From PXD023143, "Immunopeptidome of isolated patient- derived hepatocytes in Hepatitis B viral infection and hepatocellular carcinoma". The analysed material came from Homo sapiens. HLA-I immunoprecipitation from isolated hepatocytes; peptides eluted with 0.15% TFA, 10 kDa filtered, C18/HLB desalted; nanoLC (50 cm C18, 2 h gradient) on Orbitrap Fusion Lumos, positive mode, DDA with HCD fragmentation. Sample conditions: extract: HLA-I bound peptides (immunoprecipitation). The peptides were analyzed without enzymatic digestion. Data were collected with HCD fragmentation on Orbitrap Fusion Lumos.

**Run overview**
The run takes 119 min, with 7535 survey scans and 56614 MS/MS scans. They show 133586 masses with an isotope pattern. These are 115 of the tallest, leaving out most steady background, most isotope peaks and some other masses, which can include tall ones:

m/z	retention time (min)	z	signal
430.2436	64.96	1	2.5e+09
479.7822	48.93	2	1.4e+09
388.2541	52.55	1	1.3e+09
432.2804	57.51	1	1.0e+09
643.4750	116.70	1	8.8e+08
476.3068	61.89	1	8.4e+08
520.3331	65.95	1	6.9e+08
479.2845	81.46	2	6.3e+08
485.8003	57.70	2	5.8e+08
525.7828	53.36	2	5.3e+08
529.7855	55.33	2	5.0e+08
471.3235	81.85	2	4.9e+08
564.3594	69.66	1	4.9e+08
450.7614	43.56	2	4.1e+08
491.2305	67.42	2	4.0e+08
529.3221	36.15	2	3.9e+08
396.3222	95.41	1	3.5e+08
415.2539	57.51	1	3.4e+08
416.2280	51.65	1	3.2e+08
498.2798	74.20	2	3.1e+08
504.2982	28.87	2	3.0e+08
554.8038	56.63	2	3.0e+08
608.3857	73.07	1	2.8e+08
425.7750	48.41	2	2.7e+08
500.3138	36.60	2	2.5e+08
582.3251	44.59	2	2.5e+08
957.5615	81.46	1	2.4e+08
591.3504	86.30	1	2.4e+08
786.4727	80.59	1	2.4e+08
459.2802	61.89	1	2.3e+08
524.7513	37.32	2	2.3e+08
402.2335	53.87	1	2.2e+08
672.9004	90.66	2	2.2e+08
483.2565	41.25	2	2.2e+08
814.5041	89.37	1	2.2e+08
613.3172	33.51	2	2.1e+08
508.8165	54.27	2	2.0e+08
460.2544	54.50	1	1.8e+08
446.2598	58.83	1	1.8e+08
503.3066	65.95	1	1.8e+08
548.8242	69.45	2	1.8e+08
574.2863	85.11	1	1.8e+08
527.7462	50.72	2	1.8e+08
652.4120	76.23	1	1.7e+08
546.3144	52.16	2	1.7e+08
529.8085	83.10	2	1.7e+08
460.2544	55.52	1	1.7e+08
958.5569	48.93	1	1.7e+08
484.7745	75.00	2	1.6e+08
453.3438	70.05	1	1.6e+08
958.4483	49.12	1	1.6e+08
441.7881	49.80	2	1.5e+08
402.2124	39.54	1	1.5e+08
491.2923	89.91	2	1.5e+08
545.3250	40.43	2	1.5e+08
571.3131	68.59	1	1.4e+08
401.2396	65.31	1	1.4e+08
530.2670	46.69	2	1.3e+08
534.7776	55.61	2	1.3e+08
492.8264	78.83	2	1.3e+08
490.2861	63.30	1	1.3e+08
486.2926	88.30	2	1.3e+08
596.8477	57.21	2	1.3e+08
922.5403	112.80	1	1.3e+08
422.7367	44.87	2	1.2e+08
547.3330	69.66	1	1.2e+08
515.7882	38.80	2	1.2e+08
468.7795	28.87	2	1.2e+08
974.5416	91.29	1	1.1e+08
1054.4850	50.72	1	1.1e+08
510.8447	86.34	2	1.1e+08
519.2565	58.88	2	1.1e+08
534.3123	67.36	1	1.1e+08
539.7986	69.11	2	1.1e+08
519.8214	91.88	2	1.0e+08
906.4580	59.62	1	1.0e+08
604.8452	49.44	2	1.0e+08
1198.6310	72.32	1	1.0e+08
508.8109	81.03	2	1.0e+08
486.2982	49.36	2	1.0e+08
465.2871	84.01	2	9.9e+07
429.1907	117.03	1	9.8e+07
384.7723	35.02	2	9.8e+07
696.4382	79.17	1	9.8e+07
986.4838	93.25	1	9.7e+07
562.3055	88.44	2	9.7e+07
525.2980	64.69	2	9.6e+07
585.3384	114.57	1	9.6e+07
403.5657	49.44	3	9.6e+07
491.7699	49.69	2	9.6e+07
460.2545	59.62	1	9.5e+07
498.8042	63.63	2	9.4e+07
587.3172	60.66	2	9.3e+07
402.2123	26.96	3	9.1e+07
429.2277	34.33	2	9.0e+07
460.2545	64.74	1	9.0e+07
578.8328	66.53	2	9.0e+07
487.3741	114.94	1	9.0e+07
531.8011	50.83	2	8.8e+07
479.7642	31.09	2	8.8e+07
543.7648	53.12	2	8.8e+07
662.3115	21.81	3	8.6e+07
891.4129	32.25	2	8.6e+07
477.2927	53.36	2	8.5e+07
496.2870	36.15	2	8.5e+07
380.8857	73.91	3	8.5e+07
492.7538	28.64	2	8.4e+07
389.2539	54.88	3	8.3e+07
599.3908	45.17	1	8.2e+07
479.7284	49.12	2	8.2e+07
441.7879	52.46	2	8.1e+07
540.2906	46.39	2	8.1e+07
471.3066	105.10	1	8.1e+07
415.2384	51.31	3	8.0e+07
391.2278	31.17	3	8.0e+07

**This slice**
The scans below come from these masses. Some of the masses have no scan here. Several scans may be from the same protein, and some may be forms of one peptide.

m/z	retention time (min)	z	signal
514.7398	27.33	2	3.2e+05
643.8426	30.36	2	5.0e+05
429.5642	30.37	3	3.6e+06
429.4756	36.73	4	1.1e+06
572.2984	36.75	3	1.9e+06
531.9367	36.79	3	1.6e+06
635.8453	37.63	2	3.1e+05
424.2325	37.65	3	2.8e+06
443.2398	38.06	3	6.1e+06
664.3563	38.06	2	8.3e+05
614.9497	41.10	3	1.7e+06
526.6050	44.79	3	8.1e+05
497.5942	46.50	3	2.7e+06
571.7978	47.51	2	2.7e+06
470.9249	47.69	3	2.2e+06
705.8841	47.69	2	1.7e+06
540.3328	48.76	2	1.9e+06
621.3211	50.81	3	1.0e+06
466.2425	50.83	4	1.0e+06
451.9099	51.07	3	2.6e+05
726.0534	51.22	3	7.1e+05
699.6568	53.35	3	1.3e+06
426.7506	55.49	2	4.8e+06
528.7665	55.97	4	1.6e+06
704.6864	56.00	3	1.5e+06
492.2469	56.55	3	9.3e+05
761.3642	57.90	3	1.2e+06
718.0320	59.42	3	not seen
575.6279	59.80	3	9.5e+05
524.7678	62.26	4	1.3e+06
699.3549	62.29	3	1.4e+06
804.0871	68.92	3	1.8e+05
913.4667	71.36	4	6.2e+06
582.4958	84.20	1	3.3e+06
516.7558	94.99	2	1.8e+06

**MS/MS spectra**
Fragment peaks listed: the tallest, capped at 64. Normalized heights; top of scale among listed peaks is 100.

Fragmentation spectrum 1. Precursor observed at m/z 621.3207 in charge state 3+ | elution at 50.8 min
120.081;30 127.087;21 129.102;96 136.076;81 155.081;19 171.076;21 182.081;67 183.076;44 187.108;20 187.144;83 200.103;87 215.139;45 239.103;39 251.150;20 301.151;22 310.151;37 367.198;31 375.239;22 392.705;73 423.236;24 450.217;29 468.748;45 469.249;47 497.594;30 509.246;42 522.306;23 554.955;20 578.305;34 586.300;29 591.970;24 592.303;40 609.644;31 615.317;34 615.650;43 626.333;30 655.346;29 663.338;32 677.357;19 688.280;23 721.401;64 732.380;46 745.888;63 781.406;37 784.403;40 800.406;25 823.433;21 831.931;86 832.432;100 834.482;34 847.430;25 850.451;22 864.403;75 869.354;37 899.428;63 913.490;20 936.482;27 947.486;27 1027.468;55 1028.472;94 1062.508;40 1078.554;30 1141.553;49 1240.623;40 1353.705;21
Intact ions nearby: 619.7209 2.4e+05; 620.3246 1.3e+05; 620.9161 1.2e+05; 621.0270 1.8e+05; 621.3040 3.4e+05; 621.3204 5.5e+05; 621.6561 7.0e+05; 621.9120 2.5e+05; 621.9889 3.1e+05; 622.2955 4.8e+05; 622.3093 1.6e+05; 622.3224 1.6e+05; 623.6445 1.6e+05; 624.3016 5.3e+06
Sequences that fit:
- AQTAHIVLEDGTKMKGY - 99%
Interpreted peaks: {"Y immonium": 136.076, "y1": 182.081, "b2-17": 183.076, "b2": 200.103, "y2": 239.103, "int HI": 251.150, "b3": 301.151, "int TAH": 310.151, "y3": 367.198, "y7^2+": 392.705, "int TAHI": 423.236, "y8^2+": 450.217, "b5": 509.246, "y15^3+": 554.955, "precursor-18^3+": 615.317, "precursor-17^3+": 615.650, "y5": 626.333, "y12^2+": 677.357, "b7": 721.401, "y13^2+": 745.888, "y14^2+": 781.406, "y7": 784.403, "y15^2+": 831.931, "b16-17^2+": 832.432, "b8": 834.482, "y8": 899.428, "y9": 1028.472, "b10": 1078.554, "y10": 1141.553, "y11": 1240.623, "y12": 1353.705}

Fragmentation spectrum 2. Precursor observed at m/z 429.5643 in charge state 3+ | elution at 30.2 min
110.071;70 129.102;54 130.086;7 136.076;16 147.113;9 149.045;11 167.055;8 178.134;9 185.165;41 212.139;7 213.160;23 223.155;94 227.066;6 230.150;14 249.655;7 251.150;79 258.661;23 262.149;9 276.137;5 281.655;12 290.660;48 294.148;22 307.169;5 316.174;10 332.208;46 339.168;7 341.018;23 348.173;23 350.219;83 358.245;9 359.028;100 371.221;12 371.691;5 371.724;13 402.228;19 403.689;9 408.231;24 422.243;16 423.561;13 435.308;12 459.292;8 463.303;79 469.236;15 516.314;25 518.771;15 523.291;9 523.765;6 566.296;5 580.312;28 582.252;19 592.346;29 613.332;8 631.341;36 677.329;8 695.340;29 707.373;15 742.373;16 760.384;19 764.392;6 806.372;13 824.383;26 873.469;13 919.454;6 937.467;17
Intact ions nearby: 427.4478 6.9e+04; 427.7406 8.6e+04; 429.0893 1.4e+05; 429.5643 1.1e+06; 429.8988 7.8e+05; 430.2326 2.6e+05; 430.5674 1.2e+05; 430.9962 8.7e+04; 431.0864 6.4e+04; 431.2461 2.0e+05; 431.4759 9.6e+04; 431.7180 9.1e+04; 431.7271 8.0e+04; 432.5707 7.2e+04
Sequences that fit:
- HIVLEDGTKM(+15.99)K - 99%
Interpreted peaks: {"H immonium": 110.071, "y1-18": 129.102, "y1-17": 130.086, "y1": 147.113, "int IV-28": 185.165, "int IV": 213.160, "a2": 223.155, "y2-64": 230.150, "b2": 251.150, "y5-64^2+": 258.661, "y4^2+": 262.149, "y2-18": 276.137, "y5-18^2+": 281.655, "y5^2+": 290.660, "y2": 294.148, "y6-64^2+": 316.174, "b3-18": 332.208, "y6-18^2+": 339.168, "y6^2+": 348.173, "b3": 350.219, "y3-64": 358.245, "y7-18^2+": 403.689, "precursor-64^3+": 408.231, "y3": 422.243, "precursor-18^3+": 423.561, "a4": 435.308, "y4-64": 459.292, "b4": 463.303, "y8^2+": 469.236, "y5-64": 516.314, "y9^2+": 518.771, "y4": 523.291, "y5": 580.312, "b5": 592.346, "y6-64": 631.341, "y6-18": 677.329, "y6": 695.340, "b6": 707.373, "y7-64": 760.384, "b7": 764.392, "y7-18": 806.372, "y7": 824.383, "y8-64": 873.469, "y8-18": 919.454, "y8": 937.467}

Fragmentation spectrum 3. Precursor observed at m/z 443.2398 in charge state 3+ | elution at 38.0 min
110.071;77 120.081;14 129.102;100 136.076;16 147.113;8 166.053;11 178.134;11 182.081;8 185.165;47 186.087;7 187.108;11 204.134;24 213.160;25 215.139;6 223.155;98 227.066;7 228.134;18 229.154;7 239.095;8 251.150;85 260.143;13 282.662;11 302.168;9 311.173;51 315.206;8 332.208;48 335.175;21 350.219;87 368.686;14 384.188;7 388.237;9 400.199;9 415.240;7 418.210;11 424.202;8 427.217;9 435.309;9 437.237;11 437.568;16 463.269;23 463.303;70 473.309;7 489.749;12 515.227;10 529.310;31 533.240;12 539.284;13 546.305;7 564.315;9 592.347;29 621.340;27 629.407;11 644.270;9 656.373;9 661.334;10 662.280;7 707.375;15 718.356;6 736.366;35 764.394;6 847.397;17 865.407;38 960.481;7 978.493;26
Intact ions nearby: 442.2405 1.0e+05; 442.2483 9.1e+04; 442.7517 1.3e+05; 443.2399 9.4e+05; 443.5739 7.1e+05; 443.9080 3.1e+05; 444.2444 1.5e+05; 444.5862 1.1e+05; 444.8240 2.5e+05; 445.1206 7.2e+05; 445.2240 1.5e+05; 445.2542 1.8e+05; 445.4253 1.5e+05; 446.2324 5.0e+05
Against scan 2, the neutral mass is about 41.03 Da heavier. Shared peaks include scan 2's b2, b3, b4, b5, b6 and b7. Shifted by that mass, divided by the ion's charge: scan 2's y2 to 335.175 (y3 here), y3 to 463.269 (y4 here), y4 to 564.315 (y5 here), y4^2+ to 282.662 (y5^2+ here), y5 to 621.340 (y6 here).
Sequences that fit:
- HIVLEDGTKMKG - 99%
Interpreted peaks: {"H immonium": 110.071, "int IV-28": 185.165, "y2-17": 187.108, "y2": 204.134, "int IV": 213.160, "a2": 223.155, "b2": 251.150, "int KM": 260.143, "y5^2+": 282.662, "y6-18^2+": 302.168, "y6^2+": 311.173, "b3-18": 332.208, "y3": 335.175, "b3": 350.219, "y7^2+": 368.686, "int KMK": 388.237, "int GTKM": 418.210, "y8-18^2+": 424.202, "a4": 435.309, "precursor-18^3+": 437.237, "precursor-17^3+": 437.568, "y4": 463.269, "b4": 463.303, "y9^2+": 489.749, "y10^2+": 539.284, "y5-18": 546.305, "y5": 564.315, "b5": 592.347, "y6": 621.340, "b6": 707.375, "y7-18": 718.356, "y7": 736.366, "b7": 764.394, "y8-18": 847.397, "y8": 865.407, "y9-18": 960.481, "y9": 978.493}

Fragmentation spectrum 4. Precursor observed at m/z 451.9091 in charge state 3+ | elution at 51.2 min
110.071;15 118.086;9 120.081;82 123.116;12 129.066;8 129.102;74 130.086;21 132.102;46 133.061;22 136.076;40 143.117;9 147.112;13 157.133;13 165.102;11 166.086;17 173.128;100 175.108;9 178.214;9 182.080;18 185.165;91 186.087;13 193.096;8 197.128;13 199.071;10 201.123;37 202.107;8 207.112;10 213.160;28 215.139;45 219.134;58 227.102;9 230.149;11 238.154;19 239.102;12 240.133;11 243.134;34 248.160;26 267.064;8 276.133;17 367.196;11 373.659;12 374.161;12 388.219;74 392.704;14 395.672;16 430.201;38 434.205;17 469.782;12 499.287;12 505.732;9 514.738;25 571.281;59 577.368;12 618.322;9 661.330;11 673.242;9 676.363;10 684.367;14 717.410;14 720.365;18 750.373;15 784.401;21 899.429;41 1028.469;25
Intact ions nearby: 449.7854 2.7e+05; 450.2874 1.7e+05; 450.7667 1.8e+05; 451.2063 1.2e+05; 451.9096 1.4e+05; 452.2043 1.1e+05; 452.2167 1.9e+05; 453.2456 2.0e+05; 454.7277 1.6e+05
Against scan 1, this peptide measures about 508.23 Da lighter. Recurring here: that scan's y1, y2, y3, y7, y7^2+, y8 and y9. Shifted by that mass: scan 1's b7 to 213.160 (b2 here).
Sequences that fit:
- IVLEDGTKMKGY - 99%
Interpreted peaks: {"Y immonium": 136.076, "y1": 182.080, "a2": 185.165, "b2": 213.160, "y2": 239.102, "y3": 367.196, "y7^2+": 392.704, "y9-18^2+": 505.732, "y9^2+": 514.738, "y10^2+": 571.281, "y7": 784.401, "y8": 899.429, "y9": 1028.469}

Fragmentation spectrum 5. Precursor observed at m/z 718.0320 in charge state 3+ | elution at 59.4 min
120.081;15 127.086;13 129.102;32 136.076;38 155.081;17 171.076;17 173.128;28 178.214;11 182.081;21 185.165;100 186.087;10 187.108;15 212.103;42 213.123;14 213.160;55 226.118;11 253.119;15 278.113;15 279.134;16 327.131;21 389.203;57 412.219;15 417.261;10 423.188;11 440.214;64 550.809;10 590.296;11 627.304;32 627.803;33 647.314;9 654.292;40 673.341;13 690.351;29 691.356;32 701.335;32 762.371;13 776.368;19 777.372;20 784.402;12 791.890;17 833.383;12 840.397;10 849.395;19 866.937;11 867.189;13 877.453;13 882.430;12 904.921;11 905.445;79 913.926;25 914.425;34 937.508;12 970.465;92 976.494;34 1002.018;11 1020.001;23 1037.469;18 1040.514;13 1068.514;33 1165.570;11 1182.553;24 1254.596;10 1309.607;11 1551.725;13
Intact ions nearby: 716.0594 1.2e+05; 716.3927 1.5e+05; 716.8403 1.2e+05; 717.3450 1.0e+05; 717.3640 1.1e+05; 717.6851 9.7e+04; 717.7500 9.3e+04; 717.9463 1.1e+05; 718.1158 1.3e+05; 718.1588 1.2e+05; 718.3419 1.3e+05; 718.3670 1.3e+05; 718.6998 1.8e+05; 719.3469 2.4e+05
Compared with scan 4, this peptide measures about 798.37 Da heavier. Recurring here: scan 4's b2. Moved by the same mass, divided by the ion's charge: scan 4's y2 to 1037.469 (y10 here), y3 to 1165.570 (y11 here), y7^2+ to 791.890 (y15^2+ here), y9^2+ to 913.926 (y17^2+ here), y10^2+ to 970.465 (y18^2+ here).
Sequences that fit:
- IVLEDGTKMKGYSFGHPSSV - 90%
Interpreted peaks: {"F immonium": 120.081, "Y immonium": 136.076, "a2": 185.165, "y2-18": 187.108, "b2": 213.160, "y4": 389.203, "y18^3+": 647.314, "y15^2+": 791.890, "y16-18^2+": 840.397, "y16^2+": 849.395, "y17-18^2+": 904.921, "y17^2+": 913.926, "y17^2+ M+1": 914.425, "y18^2+": 970.465, "y19^2+": 1020.001, "y10": 1037.469, "y11": 1165.570}
Likely interfering peptide: RIFGTDSQYNAY/2 at m/z 717.84, with y1 182.081, y2 253.119, b3 417.261, b8 905.445, b9 1068.514, b10 1182.553

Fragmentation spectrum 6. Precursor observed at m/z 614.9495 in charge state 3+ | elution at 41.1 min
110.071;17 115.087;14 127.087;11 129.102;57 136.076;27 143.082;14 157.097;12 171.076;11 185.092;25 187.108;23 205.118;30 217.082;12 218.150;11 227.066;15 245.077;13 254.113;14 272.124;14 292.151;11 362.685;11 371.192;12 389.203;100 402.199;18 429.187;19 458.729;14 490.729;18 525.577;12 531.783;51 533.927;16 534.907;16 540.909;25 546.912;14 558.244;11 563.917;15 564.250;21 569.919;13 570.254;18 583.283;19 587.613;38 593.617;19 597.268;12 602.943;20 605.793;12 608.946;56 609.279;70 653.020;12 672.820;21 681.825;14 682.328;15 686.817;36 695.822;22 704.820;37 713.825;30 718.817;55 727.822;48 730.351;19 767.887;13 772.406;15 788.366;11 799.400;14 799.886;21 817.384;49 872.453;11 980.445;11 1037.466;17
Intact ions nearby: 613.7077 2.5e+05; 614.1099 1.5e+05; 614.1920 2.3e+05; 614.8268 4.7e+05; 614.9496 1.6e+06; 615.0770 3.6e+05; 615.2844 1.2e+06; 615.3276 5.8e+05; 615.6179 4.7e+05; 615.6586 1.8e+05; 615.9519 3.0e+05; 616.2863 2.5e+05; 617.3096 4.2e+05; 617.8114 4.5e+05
Sequences that fit:
- EDGTKM(+15.99)KGYSFGHPSSV - 99%
Interpreted peaks: {"H immonium": 110.071, "Y immonium": 136.076, "int PS-28": 157.097, "int PS": 185.092, "y2-18": 187.108, "y2": 205.118, "a2": 217.082, "b2-18": 227.066, "b2": 245.077, "int PSS-18": 254.113, "int PSS": 272.124, "y3": 292.151, "y4-18": 371.192, "y4": 389.203, "int DGTK": 402.199, "int SFGH": 429.187, "y9^2+": 490.729, "y6": 583.283, "precursor-64^3+": 593.617, "precursor-18^3+": 608.946, "precursor-17^3+": 609.279, "b13-18^2+": 718.817, "b13^2+": 727.822, "y7": 730.351, "y15-64^2+": 767.887, "b7-18": 788.366, "b8-64": 799.400, "y15^2+": 799.886, "y8": 817.384, "y9": 980.445, "y10": 1037.466}

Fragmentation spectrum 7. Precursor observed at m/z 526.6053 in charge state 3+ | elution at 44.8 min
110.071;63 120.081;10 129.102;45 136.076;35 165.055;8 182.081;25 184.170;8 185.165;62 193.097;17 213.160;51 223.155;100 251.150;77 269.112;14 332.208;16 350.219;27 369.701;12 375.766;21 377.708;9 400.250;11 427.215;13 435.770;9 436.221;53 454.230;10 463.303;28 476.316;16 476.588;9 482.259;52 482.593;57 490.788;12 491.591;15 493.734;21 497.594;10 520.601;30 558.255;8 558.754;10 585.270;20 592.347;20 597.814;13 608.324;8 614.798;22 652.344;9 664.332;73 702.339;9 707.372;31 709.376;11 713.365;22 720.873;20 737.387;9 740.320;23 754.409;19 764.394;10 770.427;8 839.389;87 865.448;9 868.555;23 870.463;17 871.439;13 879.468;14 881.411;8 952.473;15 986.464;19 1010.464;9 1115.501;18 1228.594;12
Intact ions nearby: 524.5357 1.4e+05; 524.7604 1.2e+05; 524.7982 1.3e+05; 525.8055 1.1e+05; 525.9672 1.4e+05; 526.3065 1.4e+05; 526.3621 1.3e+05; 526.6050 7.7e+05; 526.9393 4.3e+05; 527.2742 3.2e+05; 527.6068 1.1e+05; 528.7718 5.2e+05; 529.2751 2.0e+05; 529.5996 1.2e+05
Against scan 3, the neutral mass is about 250.10 Da heavier. Shared peaks include scan 3's b2, b3, b4, b5, b6 and b7. Shifted by that mass, divided by the ion's charge: that scan's y2 to 454.230 (y4 here), y3 to 585.270 (y5 here), y4 to 713.365 (y6 here), y6 to 871.439 (y8 here), y6^2+ to 436.221 (y8^2+ here).
Sequences that fit:
- HIVLEDGTKMKGYS - 99%
Interpreted peaks: {"H immonium": 110.071, "Y immonium": 136.076, "int IV-28": 185.165, "int IV": 213.160, "a2": 223.155, "b2": 251.150, "y2": 269.112, "b3-18": 332.208, "b3": 350.219, "y8-18^2+": 427.215, "y8^2+": 436.221, "y4": 454.230, "b4": 463.303, "y9^2+": 493.734, "precursor-18^3+": 520.601, "y10^2+": 558.255, "y10^2+ M+1": 558.754, "y5": 585.270, "b5": 592.347, "y11^2+": 614.798, "y12^2+": 664.332, "b6": 707.372, "y6": 713.365, "y13^2+": 720.873, "b7": 764.394, "b8": 865.448, "y8": 871.439, "y9": 986.464, "y10": 1115.501, "y11": 1228.594}

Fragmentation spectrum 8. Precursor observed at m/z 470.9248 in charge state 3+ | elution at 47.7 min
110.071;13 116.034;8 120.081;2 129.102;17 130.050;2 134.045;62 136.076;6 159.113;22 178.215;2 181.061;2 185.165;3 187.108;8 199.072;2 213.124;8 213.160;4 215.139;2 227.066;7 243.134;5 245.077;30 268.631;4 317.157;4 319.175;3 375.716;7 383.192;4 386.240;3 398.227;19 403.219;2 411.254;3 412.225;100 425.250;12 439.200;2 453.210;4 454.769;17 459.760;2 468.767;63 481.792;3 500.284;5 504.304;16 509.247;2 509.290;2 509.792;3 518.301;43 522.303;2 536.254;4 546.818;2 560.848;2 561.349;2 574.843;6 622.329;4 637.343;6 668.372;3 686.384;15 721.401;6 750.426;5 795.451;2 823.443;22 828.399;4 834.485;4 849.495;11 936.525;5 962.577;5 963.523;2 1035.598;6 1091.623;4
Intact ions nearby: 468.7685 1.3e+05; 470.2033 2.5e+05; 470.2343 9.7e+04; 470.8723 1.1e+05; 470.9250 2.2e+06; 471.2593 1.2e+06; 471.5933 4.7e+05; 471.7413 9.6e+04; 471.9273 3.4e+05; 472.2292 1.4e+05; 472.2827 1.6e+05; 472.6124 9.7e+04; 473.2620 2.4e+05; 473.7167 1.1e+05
Sequences that fit:
- SVKAQTAHIVLED - 99%
Interpreted peaks: {"H immonium": 110.071, "y1-18": 116.034, "y1": 134.045, "a2": 159.113, "int IV-28": 185.165, "b2": 187.108, "int IV": 213.160, "int LE-28": 215.139, "int LE": 243.134, "y2-18": 245.077, "b4": 386.240, "b8-18^2+": 403.219, "b8^2+": 412.225, "b9-18^2+": 459.760, "b9^2+": 468.767, "b10-17^2+": 509.792, "b10^2+": 518.301, "b11^2+": 574.843, "b7-18": 668.372, "b7": 686.384, "a8": 795.451, "b8": 823.443, "b9": 936.525, "b10": 1035.598}

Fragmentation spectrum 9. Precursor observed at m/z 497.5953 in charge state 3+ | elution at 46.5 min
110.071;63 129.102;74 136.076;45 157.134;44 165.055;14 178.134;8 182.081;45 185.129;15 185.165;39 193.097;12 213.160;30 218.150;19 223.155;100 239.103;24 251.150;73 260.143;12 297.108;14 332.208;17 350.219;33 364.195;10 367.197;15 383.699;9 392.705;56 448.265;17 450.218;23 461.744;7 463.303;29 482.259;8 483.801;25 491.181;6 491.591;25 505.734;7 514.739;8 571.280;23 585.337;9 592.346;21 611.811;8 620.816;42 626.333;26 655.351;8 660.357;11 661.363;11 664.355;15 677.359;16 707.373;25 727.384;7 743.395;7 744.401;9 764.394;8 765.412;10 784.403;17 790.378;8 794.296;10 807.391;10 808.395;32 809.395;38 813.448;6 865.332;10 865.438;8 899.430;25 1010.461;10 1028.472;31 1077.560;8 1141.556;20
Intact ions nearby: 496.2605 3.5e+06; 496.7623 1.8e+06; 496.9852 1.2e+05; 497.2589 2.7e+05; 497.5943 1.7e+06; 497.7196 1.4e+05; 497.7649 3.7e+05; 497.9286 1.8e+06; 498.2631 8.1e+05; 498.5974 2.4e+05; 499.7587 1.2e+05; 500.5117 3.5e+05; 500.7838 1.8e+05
Compared with scan 7, the neutral mass is about 87.03 Da lighter. The peaks in common include that scan's b2, b3, b4, b5, b6, b7 and b8. Shifted by that mass, divided by the ion's charge: that scan's y2 to 182.081 (y1 here), y4 to 367.197 (y3 here), y6 to 626.333 (y5 here), y8 to 784.403 (y7 here), y8^2+ to 392.705 (y7^2+ here).
Sequences that fit:
- HIVLEDGTKMKGY - 99%
Interpreted peaks: {"H immonium": 110.071, "Y immonium": 136.076, "y1": 182.081, "int IV-28": 185.165, "int IV": 213.160, "a2": 223.155, "y2": 239.103, "b2": 251.150, "int KM": 260.143, "b3-18": 332.208, "b3": 350.219, "y6^2+": 364.195, "y3": 367.197, "y7-18^2+": 383.699, "y7^2+": 392.705, "y8^2+": 450.218, "b4": 463.303, "precursor-18^3+": 491.591, "y9-18^2+": 505.734, "y9^2+": 514.739, "y10^2+": 571.280, "b5": 592.346, "y11-18^2+": 611.811, "y11^2+": 620.816, "y5": 626.333, "b12^2+": 655.351, "y12^2+": 677.359, "b6": 707.373, "y6": 727.384, "b7": 764.394, "y7": 784.403, "b8": 865.438, "y8": 899.430, "y9-18": 1010.461, "y9": 1028.472, "y10": 1141.556}

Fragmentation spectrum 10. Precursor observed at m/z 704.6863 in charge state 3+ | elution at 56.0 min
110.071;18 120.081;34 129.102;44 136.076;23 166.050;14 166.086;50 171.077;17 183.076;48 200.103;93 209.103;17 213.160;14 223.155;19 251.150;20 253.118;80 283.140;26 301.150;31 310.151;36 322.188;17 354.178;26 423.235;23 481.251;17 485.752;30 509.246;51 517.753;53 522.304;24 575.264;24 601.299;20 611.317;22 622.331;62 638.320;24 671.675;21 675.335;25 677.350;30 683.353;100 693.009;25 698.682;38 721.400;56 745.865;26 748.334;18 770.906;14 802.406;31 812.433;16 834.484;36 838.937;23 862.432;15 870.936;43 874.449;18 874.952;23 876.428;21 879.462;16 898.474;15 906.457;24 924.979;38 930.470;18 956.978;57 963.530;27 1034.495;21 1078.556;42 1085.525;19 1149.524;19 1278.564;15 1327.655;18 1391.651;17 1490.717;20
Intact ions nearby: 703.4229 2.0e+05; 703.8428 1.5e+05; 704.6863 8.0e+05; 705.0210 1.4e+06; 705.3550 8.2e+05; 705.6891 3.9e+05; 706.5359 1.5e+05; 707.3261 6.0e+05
Against scan 1, this peptide measures about 250.10 Da heavier. Shared peaks include scan 1's b2, b3, b5, b7, b8 and b10. Shifted by that mass, divided by the ion's charge: that scan's y5 to 876.428 (y7 here), y7 to 1034.495 (y9 here), y7^2+ to 517.753 (y9^2+ here), y8 to 1149.524 (y10 here), y8^2+ to 575.264 (y10^2+ here).
Sequences that fit:
- AQTAHIVLEDGTKM(+15.99)KGYSF - 99%
Interpreted peaks: {"H immonium": 110.071, "F immonium": 120.081, "Y immonium": 136.076, "y1": 166.086, "b2-17": 183.076, "b2": 200.103, "int AH": 209.103, "int IV": 213.160, "int HI-28": 223.155, "int HI": 251.150, "y2": 253.118, "b3-18": 283.140, "b3": 301.150, "int TAH": 310.151, "int AHI": 322.188, "b4-18": 354.178, "int TAHI": 423.235, "a5": 481.251, "y9-64^2+": 485.752, "b5": 509.246, "y9^2+": 517.753, "y10^2+": 575.264, "y5": 601.299, "b6": 622.331, "y17^3+": 638.320, "precursor-64^3+": 683.353, "precursor-18^3+": 698.682, "b7": 721.400, "y13^2+": 745.865, "y6": 748.334, "y14^2+": 802.406, "y7-64": 812.433, "b8": 834.484, "y15-64^2+": 838.937, "y15^2+": 870.936, "y16-64^2+": 874.449, "y16-64^2+ M+1": 874.952, "y7": 876.428, "y16^2+": 906.457, "y17-64^2+": 924.979, "b17^2+": 930.470, "y17^2+": 956.978, "b9": 963.530, "y9": 1034.495, "b10": 1078.556, "y10-64": 1085.525, "y10": 1149.524, "y11": 1278.564, "y12-64": 1327.655, "y12": 1391.651, "y13": 1490.717}

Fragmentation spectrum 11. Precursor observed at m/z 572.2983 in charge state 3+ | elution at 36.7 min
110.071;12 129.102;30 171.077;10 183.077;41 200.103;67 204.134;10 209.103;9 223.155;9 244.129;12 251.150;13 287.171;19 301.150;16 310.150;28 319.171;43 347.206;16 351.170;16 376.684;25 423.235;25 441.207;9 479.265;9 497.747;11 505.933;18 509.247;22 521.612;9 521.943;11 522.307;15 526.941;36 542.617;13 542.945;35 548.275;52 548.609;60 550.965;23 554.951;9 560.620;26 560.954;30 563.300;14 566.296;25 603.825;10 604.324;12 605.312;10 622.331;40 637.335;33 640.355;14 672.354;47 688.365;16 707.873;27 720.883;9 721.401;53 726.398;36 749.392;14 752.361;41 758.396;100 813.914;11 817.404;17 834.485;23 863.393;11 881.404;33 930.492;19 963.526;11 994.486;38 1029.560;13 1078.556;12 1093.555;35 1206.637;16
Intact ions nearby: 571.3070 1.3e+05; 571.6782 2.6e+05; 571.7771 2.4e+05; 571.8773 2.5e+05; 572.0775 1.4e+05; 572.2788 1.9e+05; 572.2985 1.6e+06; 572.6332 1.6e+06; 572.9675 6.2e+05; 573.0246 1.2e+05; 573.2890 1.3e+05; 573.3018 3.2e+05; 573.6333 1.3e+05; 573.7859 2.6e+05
Relative to scan 10, the neutral mass is about 397.16 Da lighter. Recurring here: that scan's b2, b3, b5, b6, b7, b8, b9 and b10. Shifted by that mass, divided by the ion's charge: that scan's y5 to 204.134 (y2 here), y6 to 351.170 (y3 here), y7 to 479.265 (y4 here), y9 to 637.335 (y6 here), y9^2+ to 319.171 (y6^2+ here).
Sequences that fit:
- AQTAHIVLEDGTKM(+15.99)KG - 99%
Interpreted peaks: {"H immonium": 110.071, "b2-17": 183.077, "b2": 200.103, "y2": 204.134, "int AH": 209.103, "int HI-28": 223.155, "int HI": 251.150, "y3-64": 287.171, "b3": 301.150, "int TAH": 310.150, "y6^2+": 319.171, "y3": 351.170, "y7^2+": 376.684, "int TAHI": 423.235, "y8^2+": 441.207, "y4": 479.265, "y9^2+": 497.747, "y14^3+": 505.933, "b5": 509.247, "precursor-64^3+": 550.965, "precursor-18^3+": 566.296, "y11^2+": 603.825, "b6-18": 604.324, "b6": 622.331, "y6": 637.335, "y12-64^2+": 640.355, "y12^2+": 672.354, "y7-64": 688.365, "y13^2+": 707.873, "b7": 721.401, "y14-64^2+": 726.398, "y14-18^2+": 749.392, "y7": 752.361, "y14^2+": 758.396, "y15-17^2+": 813.914, "y8-64": 817.404, "b8": 834.485, "y8-18": 863.393, "y8": 881.404, "y9-64": 930.492, "b9": 963.526, "y9": 994.486, "y10-64": 1029.560, "b10": 1078.556, "y10": 1093.555, "y11": 1206.637}

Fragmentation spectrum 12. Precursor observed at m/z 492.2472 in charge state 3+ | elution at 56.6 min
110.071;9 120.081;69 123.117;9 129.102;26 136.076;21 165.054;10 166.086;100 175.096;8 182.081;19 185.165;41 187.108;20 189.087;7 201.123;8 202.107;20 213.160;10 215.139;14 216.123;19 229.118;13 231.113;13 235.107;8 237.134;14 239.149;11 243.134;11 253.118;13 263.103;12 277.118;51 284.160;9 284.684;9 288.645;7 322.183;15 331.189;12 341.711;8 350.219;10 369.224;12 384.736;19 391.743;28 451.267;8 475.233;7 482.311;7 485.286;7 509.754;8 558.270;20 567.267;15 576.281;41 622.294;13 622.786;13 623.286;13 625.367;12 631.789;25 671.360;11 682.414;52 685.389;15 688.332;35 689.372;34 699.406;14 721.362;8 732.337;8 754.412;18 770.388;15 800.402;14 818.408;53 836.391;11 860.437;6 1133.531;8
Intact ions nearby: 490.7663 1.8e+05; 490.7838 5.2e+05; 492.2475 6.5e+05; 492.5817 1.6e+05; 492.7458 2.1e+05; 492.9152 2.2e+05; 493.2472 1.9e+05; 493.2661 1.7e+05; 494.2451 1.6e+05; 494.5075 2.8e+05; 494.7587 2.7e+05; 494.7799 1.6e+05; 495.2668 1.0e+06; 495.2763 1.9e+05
Sequences that fit:
- VLEDGTKMKGYSF - 99%
Interpreted peaks: {"F immonium": 120.081, "Y immonium": 136.076, "y1": 166.086, "a2": 185.165, "b2": 213.160, "y2-18": 235.107, "y2": 253.118, "y9^2+": 509.754, "y10^2+": 567.267, "y11-18^2+": 622.786, "y11-18^2+ M+1": 623.286, "y11^2+": 631.789, "y12^2+": 688.332, "y6": 732.337, "y7": 860.437, "y10": 1133.531}

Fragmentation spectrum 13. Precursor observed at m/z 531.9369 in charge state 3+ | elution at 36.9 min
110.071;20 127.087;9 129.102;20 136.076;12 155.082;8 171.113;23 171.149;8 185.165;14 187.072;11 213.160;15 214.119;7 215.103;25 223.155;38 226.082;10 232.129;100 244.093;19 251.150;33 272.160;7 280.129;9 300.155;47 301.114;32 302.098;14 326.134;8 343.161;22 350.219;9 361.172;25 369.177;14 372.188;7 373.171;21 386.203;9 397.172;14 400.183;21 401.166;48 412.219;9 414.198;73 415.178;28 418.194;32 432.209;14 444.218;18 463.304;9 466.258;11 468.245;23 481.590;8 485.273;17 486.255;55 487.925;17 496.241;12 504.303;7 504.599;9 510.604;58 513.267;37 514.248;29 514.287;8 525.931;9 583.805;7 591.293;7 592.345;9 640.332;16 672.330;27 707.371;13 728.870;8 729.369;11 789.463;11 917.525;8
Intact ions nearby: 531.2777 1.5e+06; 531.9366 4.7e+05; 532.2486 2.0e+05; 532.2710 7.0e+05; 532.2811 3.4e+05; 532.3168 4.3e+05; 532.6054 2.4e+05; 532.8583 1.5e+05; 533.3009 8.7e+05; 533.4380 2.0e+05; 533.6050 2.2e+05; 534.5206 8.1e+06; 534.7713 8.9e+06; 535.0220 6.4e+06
Relative to scan 7, this peptide measures about 15.99 Da heavier. Shared peaks include scan 7's b2, b3, b4, b5 and b6. Moved by the same mass, divided by the ion's charge: scan 7's y8^2+ to 444.218, y12^2+ to 672.330, y13^2+ to 728.870.
Sequences that fit:
- HIVLEDGTKM(+15.99)KGYS - 99%
Interpreted peaks: {"H immonium": 110.071, "Y immonium": 136.076, "a2": 223.155, "b2": 251.150, "y3": 326.134, "b3": 350.219, "y8-64^2+": 412.219, "y8^2+": 444.218, "b4": 463.304, "precursor-64^3+": 510.604, "precursor-18^3+": 525.931, "b5": 592.345, "y12-64^2+": 640.332, "y12^2+": 672.330, "b6": 707.371, "y13^2+": 728.870, "y13^2+ M+1": 729.369}

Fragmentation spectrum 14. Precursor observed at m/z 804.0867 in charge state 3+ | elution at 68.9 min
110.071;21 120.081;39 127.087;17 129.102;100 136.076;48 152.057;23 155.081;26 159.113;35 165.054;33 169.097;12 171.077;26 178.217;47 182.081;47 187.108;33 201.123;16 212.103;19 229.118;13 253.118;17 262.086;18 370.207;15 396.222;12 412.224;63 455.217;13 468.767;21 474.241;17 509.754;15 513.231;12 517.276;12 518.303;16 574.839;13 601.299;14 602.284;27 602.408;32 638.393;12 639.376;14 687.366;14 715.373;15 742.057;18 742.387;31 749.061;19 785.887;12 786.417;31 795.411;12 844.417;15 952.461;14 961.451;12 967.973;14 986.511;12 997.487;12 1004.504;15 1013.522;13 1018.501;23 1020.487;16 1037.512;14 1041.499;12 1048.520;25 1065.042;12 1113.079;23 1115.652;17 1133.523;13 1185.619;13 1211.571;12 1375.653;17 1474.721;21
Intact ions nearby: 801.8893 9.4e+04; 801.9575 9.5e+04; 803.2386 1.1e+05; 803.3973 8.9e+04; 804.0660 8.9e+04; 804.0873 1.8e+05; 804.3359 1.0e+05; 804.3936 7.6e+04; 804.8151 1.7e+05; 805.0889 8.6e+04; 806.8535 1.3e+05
Compared with scan 12, the neutral mass is about 935.52 Da heavier. Shared peaks include that scan's y2, y9^2+ and y10.
Sequences that fit:
- SVKAQTAHIVLEDGTKMKGYSF - 90%
Interpreted peaks: {"H immonium": 110.071, "F immonium": 120.081, "Y immonium": 136.076, "a2": 159.113, "b2-18": 169.097, "b2": 187.108, "y2": 253.118, "b8^2+": 412.224, "b9^2+": 468.767, "y9^2+": 509.754, "b10^2+": 518.303, "b11^2+": 574.839, "y5": 601.299, "y14-17^2+": 785.887, "y18-17^2+": 1004.504, "y9": 1018.501, "y19^2+": 1048.520, "y10": 1133.523, "y12": 1375.653, "y13": 1474.721}

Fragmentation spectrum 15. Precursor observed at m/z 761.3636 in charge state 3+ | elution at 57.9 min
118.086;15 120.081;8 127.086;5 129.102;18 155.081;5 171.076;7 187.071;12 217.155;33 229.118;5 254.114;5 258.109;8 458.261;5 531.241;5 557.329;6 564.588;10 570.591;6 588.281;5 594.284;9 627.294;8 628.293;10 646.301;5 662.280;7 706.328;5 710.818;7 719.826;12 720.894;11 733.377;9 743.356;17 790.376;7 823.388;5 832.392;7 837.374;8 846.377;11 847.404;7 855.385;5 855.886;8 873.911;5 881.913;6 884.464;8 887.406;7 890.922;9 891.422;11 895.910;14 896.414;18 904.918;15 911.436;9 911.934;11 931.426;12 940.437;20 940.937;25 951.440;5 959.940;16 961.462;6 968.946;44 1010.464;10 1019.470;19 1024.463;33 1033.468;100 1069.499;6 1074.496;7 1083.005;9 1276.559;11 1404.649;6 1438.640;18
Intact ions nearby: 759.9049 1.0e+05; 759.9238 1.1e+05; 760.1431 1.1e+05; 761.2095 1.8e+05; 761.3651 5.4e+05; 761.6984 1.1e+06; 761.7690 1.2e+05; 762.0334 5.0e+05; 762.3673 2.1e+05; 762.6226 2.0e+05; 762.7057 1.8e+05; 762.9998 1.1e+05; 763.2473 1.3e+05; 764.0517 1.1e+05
Sequences that fit:
- EDGTKMKGYSFGHPSSVAGEVV - 99%
Interpreted peaks: {"y1": 118.086, "F immonium": 120.081, "int GE": 187.071, "y2": 217.155, "int EV": 229.118, "int AGE": 258.109, "b5": 531.241, "b6": 662.280, "b13-18^2+": 710.818, "b13^2+": 719.826, "b7": 790.376, "b16-18^2+": 846.377, "b8": 847.404, "b16^2+": 855.385, "b16^2+ M+1": 855.886, "b17-18^2+": 895.910, "b17-18^2+ M+1": 896.414, "b17^2+": 904.918, "b18-18^2+": 931.426, "b18^2+": 940.437, "b18^2+ M+1": 940.937, "b19-18^2+": 959.940, "b19^2+": 968.946, "b9": 1010.464, "b20-18^2+": 1024.463, "b20^2+": 1033.468, "b21-17^2+": 1074.496, "b21^2+": 1083.005, "b13": 1438.640}

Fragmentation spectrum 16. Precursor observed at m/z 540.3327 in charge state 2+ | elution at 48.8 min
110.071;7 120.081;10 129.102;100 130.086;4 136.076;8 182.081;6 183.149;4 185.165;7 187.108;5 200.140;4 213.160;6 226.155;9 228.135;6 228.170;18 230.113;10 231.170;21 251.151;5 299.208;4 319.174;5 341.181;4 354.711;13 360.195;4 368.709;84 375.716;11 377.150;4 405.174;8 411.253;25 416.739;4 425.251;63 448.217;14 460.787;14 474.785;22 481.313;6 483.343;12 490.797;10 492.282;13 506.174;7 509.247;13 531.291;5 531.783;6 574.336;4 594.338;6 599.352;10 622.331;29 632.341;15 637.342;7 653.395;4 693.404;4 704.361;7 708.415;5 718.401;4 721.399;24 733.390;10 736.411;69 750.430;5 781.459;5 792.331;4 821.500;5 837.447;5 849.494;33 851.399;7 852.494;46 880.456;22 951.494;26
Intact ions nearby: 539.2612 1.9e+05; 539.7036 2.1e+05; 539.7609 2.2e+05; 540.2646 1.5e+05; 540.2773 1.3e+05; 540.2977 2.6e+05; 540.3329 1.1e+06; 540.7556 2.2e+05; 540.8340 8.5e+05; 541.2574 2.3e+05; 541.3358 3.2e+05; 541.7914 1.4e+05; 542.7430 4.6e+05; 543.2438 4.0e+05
Sequences that fit:
- VKAQTAHIVL - 99%
Interpreted peaks: {"H immonium": 110.071, "y2-18": 213.160, "b2": 228.170, "int QT": 230.113, "y2": 231.170, "int HI": 251.151, "b3": 299.208, "b7-17^2+": 360.195, "b7^2+": 368.709, "b8-17^2+": 416.739, "b8^2+": 425.251, "b9^2+": 474.785, "y4": 481.313, "y9^2+": 490.797, "b6": 599.352, "y6": 653.395, "a7": 708.415, "b7-18": 718.401, "b7": 736.411, "y7": 781.459, "a8": 821.500, "b8": 849.494, "y8": 852.494}
Likely interfering peptide: KAFTPFSGPK/2 at m/z 540.30, with b2 200.140, y6 632.341, y7 733.390, y8 880.456, y9 951.494

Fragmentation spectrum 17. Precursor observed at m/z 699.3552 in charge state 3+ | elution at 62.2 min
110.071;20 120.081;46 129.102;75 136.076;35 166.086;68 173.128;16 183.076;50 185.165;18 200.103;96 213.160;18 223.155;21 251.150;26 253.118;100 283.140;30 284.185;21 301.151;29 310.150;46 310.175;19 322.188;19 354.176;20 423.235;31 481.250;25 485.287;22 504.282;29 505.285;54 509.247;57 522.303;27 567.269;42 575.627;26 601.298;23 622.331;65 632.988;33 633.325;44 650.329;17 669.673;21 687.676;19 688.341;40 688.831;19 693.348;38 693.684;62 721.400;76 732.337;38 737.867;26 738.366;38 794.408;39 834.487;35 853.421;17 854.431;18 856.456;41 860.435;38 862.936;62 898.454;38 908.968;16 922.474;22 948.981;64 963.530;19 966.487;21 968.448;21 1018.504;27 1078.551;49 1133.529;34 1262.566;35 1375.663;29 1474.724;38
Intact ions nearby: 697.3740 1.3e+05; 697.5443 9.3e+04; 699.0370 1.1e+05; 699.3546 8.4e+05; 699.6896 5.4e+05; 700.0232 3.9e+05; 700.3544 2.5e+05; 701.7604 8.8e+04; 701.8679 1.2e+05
Against scan 10, this peptide measures about 15.99 Da lighter. Recurring here: scan 10's b6, b7, b8, b9, b10, y1, y2 and y5. Shifted by that mass, divided by the ion's charge: scan 10's b17^2+ to 922.474, y6 to 732.337, y7 to 860.435, y9 to 1018.504, y10 to 1133.529.
Sequences that fit:
- AQTAHIVLEDGTKMKGYSF - 99%
Interpreted peaks: {"H immonium": 110.071, "F immonium": 120.081, "Y immonium": 136.076, "y1": 166.086, "b2-17": 183.076, "int IV-28": 185.165, "b2": 200.103, "int IV": 213.160, "int HI-28": 223.155, "int HI": 251.150, "y2": 253.118, "b3-18": 283.140, "b3": 301.151, "int TAH": 310.150, "int AHI": 322.188, "b4-18": 354.176, "int TAHI": 423.235, "y8^2+": 481.250, "b5": 509.247, "y10^2+": 567.269, "y5": 601.298, "b6": 622.331, "y17^3+": 632.988, "y17^3+ M+1": 633.325, "precursor-18^3+": 693.348, "precursor-17^3+": 693.684, "b7": 721.400, "y6": 732.337, "y13^2+": 737.867, "y13^2+ M+1": 738.366, "y14^2+": 794.408, "b8": 834.487, "y15-17^2+": 854.431, "y7": 860.435, "y15^2+": 862.936, "y16^2+": 898.454, "b17^2+": 922.474, "y17^2+": 948.981, "b9": 963.530, "y9": 1018.504, "b10": 1078.551, "y10": 1133.529, "y11": 1262.566, "y12": 1375.663, "y13": 1474.724}

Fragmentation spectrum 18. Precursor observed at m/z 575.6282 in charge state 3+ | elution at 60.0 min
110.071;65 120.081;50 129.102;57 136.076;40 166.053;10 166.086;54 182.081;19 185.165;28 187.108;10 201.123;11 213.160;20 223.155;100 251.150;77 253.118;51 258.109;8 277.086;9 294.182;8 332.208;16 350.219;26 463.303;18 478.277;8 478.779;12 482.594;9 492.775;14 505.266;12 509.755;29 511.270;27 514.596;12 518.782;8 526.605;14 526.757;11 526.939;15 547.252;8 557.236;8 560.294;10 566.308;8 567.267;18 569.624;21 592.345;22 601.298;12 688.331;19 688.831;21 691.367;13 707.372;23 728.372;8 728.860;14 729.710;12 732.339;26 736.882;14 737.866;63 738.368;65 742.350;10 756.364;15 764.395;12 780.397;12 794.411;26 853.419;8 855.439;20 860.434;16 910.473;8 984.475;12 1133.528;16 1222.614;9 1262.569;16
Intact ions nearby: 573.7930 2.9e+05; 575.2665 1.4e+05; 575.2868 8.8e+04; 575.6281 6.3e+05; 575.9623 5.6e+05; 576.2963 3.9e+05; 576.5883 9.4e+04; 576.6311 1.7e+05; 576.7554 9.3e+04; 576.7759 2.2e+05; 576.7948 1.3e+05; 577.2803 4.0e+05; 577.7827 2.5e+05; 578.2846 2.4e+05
Against scan 7, this peptide measures about 147.07 Da heavier. Recurring here: that scan's b2, b3, b4, b5, b6 and b7. Shifted by that mass, divided by the ion's charge: that scan's y4 to 601.298 (y5 here), y5 to 732.339 (y6 here), y6 to 860.434 (y7 here), y8^2+ to 509.755 (y9^2+ here), y9 to 1133.528 (y10 here).
Sequences that fit:
- HIVLEDGTKMKGYSF - 99%
Interpreted peaks: {"H immonium": 110.071, "F immonium": 120.081, "Y immonium": 136.076, "y1": 166.086, "int IV-28": 185.165, "int IV": 213.160, "a2": 223.155, "b2": 251.150, "y2": 253.118, "b3-18": 332.208, "b3": 350.219, "b4": 463.303, "y9^2+": 509.755, "y10^2+": 567.267, "precursor-18^3+": 569.624, "b5": 592.345, "y5": 601.298, "y12^2+": 688.331, "y12^2+ M+1": 688.831, "b6": 707.372, "b13-17^2+": 728.372, "y13-18^2+": 728.860, "y6": 732.339, "b13^2+": 736.882, "y13^2+": 737.866, "y13^2+ M+1": 738.368, "b7": 764.395, "b14^2+": 780.397, "y14^2+": 794.411, "y7": 860.434, "y10": 1133.528, "y11": 1262.569}

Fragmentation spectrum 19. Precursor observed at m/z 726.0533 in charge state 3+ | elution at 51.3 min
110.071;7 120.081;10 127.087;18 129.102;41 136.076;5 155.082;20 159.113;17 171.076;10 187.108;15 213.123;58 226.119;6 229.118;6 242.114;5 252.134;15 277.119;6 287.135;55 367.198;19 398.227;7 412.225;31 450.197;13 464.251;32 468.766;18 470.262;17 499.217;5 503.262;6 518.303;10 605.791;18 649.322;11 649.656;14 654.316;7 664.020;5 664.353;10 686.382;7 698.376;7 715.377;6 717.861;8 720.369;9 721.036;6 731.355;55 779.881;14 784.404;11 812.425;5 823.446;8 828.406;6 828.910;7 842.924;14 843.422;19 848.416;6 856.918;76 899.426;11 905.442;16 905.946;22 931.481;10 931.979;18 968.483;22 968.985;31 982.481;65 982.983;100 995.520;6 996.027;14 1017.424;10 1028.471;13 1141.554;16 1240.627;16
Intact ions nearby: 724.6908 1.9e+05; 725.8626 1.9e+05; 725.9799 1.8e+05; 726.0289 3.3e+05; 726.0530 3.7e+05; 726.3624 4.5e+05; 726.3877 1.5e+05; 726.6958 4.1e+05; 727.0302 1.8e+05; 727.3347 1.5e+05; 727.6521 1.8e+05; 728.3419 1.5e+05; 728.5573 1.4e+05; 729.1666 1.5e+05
Compared with scan 14, this peptide measures about 234.10 Da lighter. Recurring here: that scan's b2, b8^2+, b9^2+ and b10^2+. Shifted by that mass: scan 14's y5 to 367.198 (y3 here), y9 to 784.404 (y7 here), y10 to 899.426 (y8 here), y12 to 1141.554 (y10 here), y13 to 1240.627 (y11 here).
Sequences that fit:
- SVKAQTAHIVLEDGTKMKGY - 99%
Interpreted peaks: {"H immonium": 110.071, "Y immonium": 136.076, "a2": 159.113, "b2": 187.108, "y3": 367.198, "b8^2+": 412.225, "b9^2+": 468.766, "b10^2+": 518.303, "y18^3+": 664.020, "y18^3+ M+1": 664.353, "b7": 686.382, "precursor-17^3+": 720.369, "y7": 784.404, "b8": 823.446, "y8": 899.426, "y17^2+": 931.481, "y17^2+ M+1": 931.979, "y18^2+": 995.520, "y18^2+ M+1": 996.027, "y9": 1028.471, "y10": 1141.554, "y11": 1240.627}

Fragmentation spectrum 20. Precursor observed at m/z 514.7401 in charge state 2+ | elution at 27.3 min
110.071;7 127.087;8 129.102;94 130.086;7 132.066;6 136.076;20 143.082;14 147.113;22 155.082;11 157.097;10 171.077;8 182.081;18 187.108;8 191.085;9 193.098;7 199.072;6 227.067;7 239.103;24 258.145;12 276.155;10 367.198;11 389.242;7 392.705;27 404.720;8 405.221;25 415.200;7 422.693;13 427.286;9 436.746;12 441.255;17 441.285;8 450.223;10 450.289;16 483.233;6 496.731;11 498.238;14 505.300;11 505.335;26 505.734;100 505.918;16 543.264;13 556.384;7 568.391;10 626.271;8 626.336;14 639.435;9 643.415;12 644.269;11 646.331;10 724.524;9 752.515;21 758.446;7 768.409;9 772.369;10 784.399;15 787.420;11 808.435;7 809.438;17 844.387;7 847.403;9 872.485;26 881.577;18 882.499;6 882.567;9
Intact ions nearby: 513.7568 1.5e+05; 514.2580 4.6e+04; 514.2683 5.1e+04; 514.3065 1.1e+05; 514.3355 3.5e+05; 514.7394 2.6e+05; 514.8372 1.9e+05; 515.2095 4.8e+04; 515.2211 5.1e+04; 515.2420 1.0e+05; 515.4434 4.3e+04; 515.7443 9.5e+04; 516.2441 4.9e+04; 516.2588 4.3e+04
Against scan 4, this peptide measures about 325.24 Da lighter. Shared peaks include that scan's y1, y2, y3, y7 and y7^2+.
Sequences that fit:
- EDGTKMKGY - 99%
Interpreted peaks: {"Y immonium": 136.076, "y1": 182.081, "b2-18": 227.067, "y2": 239.103, "y3": 367.198, "y7^2+": 392.705, "b8-18^2+": 415.200, "y8^2+": 450.223, "y4": 498.238, "precursor-18^2+": 505.734, "y5": 626.336, "b6-18": 644.269, "b7-18": 772.369, "y7": 784.399, "b8": 847.403}
Likely interfering peptide: RVIAKALEK/2 at m/z 514.34, with y1 147.113, y2 276.155, y3 389.242, b5 568.391, b6 639.435, b7 752.515

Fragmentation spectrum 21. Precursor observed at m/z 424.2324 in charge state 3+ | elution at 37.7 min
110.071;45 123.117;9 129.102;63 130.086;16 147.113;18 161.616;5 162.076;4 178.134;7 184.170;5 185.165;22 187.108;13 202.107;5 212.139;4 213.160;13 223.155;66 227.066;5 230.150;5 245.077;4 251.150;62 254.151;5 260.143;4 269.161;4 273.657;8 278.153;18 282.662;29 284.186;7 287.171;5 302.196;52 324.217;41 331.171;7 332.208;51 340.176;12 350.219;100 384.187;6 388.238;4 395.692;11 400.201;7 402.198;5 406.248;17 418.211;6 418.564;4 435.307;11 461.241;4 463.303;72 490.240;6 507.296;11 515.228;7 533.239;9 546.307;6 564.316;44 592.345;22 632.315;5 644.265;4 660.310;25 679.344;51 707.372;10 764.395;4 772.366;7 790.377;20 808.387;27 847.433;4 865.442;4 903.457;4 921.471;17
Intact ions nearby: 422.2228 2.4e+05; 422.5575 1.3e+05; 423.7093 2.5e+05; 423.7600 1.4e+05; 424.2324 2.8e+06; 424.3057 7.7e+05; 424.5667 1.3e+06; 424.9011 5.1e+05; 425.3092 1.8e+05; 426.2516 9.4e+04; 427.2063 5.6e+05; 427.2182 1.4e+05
Against scan 2, the neutral mass is about 16.00 Da lighter. Recurring here: that scan's b2, b3, b4, b5, b6, b7 and y1. Moved by the same mass, divided by the ion's charge: that scan's y2 to 278.153, y3 to 406.248, y4 to 507.296, y4^2+ to 254.151, y5 to 564.316.
Sequences that fit:
- HIVLEDGTKMK - 99%
Interpreted peaks: {"H immonium": 110.071, "y1-18": 129.102, "y1-17": 130.086, "y1": 147.113, "int IV-28": 185.165, "int TK-18": 212.139, "int IV": 213.160, "a2": 223.155, "int ED-18": 227.066, "int TK": 230.150, "int ED": 245.077, "b2": 251.150, "y4^2+": 254.151, "y2-18": 260.143, "int GTK-18": 269.161, "y5-18^2+": 273.657, "y2": 278.153, "y5^2+": 282.662, "int GTK": 287.171, "y6-18^2+": 331.171, "b3-18": 332.208, "y6^2+": 340.176, "b3": 350.219, "y3-18": 388.238, "y7-18^2+": 395.692, "int DGTK": 402.198, "y3": 406.248, "int GTKM": 418.211, "a4": 435.307, "y8^2+": 461.241, "b4": 463.303, "y4": 507.296, "y5-18": 546.307, "y5": 564.316, "b5": 592.345, "y6": 679.344, "b6": 707.372, "b7": 764.395, "y7-18": 790.377, "y7": 808.387, "b8-18": 847.433, "b8": 865.442, "y8-18": 903.457, "y8": 921.471}

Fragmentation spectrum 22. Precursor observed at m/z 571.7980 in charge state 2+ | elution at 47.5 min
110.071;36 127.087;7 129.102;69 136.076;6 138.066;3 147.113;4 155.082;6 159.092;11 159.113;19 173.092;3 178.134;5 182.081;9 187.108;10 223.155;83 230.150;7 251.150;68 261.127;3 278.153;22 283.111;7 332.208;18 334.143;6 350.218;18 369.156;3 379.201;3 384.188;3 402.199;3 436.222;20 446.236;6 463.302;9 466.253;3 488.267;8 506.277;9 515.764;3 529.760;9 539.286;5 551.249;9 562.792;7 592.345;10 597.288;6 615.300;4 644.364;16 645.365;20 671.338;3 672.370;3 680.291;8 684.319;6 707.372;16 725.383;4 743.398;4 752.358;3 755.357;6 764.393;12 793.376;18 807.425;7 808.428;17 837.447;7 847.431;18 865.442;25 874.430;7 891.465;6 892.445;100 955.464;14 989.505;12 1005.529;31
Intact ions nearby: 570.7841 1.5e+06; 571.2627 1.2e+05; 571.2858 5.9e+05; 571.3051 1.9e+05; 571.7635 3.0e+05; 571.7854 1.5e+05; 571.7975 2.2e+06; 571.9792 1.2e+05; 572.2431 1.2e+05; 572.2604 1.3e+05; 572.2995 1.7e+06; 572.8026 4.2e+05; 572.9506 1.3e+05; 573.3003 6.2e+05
Compared with scan 21, the neutral mass is about 128.09 Da lighter. The peaks in common include scan 21's b2, b3, b4, b5, b6, b7 and b8. Moved by the same mass: scan 21's y3 to 278.153 (y2 here), y4 to 379.201 (y3 here), y5 to 436.222 (y4 here), y6 to 551.249 (y5 here), y7 to 680.291 (y6 here).
Sequences that fit:
- HIVLEDGTKM - 99%
Interpreted peaks: {"H immonium": 110.071, "a2": 223.155, "int TK": 230.150, "b2": 251.150, "y2-17": 261.127, "y2": 278.153, "b3-18": 332.208, "b3": 350.218, "y3": 379.201, "int DGTK": 402.199, "y4": 436.222, "b4": 463.302, "b9-18^2+": 488.267, "y5": 551.249, "precursor-18^2+": 562.792, "b5": 592.345, "y6": 680.291, "b6": 707.372, "b7": 764.393, "y7": 793.376, "a8": 837.447, "b8-18": 847.431, "b8": 865.442, "y8-18": 874.430, "y8": 892.445, "y9": 1005.529}

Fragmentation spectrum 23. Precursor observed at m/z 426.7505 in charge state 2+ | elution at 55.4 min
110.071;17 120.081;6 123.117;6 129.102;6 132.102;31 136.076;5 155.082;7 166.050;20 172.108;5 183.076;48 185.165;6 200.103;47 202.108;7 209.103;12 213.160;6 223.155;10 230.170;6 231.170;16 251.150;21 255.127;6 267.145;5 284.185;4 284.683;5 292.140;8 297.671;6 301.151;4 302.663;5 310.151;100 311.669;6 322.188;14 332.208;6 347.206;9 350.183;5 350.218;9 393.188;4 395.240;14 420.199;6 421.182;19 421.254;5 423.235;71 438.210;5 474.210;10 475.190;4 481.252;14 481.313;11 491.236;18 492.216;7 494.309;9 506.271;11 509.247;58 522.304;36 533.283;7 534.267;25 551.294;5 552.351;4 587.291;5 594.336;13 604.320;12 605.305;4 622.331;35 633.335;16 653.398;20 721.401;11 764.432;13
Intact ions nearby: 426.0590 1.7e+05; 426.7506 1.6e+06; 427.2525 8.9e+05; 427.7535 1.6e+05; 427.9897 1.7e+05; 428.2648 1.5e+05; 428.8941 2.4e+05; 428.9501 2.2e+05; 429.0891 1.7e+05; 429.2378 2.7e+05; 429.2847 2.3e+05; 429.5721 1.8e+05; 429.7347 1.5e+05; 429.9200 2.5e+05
Against scan 16, the neutral mass is about 227.16 Da lighter. Shared peaks include that scan's y2, y4 and y6. Shifted by that mass, divided by the ion's charge: scan 16's b7 to 509.247 (b5 here), b7^2+ to 255.127 (b5^2+ here), b8 to 622.331 (b6 here), b8^2+ to 311.669 (b6^2+ here).
Sequences that fit:
- AQTAHIVL - 99%
Interpreted peaks: {"H immonium": 110.071, "y1": 132.102, "a2": 172.108, "b2-17": 183.076, "b2": 200.103, "int AH": 209.103, "y2-18": 213.160, "int HI-28": 223.155, "y2": 231.170, "int HI": 251.150, "b5^2+": 255.127, "int TAH-18": 292.140, "b3": 301.151, "b6-18^2+": 302.663, "int TAH": 310.151, "b6^2+": 311.669, "int AHI": 322.188, "int HIV": 350.218, "int AHIV": 421.254, "int TAHI": 423.235, "int QTAH": 438.210, "a5": 481.252, "y4": 481.313, "b5-18": 491.236, "b5-17": 492.216, "b5": 509.247, "y5": 552.351, "a6": 594.336, "b6-18": 604.320, "b6-17": 605.305, "b6": 622.331, "y6": 653.398, "b7": 721.401, "y7-17": 764.432}

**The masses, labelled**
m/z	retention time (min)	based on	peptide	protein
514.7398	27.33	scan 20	EDGTKMKGY	CPS1
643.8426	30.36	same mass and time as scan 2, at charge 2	HIVLEDGTKM(+15.99)K	CPS1
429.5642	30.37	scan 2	HIVLEDGTKM(+15.99)K	CPS1
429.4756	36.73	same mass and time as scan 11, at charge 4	AQTAHIVLEDGTKM(+15.99)KG	CPS1
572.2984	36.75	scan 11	AQTAHIVLEDGTKM(+15.99)KG	CPS1
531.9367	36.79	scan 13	HIVLEDGTKM(+15.99)KGYS	CPS1
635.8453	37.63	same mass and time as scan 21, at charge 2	HIVLEDGTKMK	CPS1
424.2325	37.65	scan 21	HIVLEDGTKMK	CPS1
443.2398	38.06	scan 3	HIVLEDGTKMKG	CPS1
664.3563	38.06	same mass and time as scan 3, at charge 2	HIVLEDGTKMKG	CPS1
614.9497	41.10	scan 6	EDGTKM(+15.99)KGYSFGHPSSV	CPS1
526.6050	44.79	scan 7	HIVLEDGTKMKGYS	CPS1
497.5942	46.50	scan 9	HIVLEDGTKMKGY	CPS1
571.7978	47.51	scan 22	HIVLEDGTKM	CPS1
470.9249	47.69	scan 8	SVKAQTAHIVLED	CPS1
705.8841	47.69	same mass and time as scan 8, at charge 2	SVKAQTAHIVLED	CPS1
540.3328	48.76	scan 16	VKAQTAHIVL	CPS1
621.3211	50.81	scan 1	AQTAHIVLEDGTKMKGY	CPS1
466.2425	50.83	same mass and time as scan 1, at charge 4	AQTAHIVLEDGTKMKGY	CPS1
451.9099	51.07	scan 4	IVLEDGTKMKGY	CPS1
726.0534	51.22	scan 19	SVKAQTAHIVLEDGTKMKGY	CPS1
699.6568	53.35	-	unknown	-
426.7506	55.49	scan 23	AQTAHIVL	CPS1
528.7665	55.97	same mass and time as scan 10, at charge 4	AQTAHIVLEDGTKM(+15.99)KGYSF	CPS1
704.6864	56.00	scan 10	AQTAHIVLEDGTKM(+15.99)KGYSF	CPS1
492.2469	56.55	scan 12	VLEDGTKMKGYSF	CPS1
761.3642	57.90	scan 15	EDGTKMKGYSFGHPSSVAGEVV	CPS1
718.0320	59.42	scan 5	IVLEDGTKMKGYSFGHPSSV	CPS1
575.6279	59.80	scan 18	HIVLEDGTKMKGYSF	CPS1
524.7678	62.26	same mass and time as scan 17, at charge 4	AQTAHIVLEDGTKMKGYSF	CPS1
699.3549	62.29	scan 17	AQTAHIVLEDGTKMKGYSF	CPS1
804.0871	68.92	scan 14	SVKAQTAHIVLEDGTKMKGYSF	CPS1
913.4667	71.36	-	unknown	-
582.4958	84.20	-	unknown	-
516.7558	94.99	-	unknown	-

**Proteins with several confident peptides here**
- Scans 1, 2, 3, 4, 5, 6, 7, 8, 9, 10, 11, 12, 13, 14, 15, 16, 17, 18, 19, 20, 21, 22 and 23: 20 peptides of Carbamoyl-phosphate synthase [ammonia], mitochondrial (CPS1, P31327). These scans cover residues 40-72 of its 1500 residues.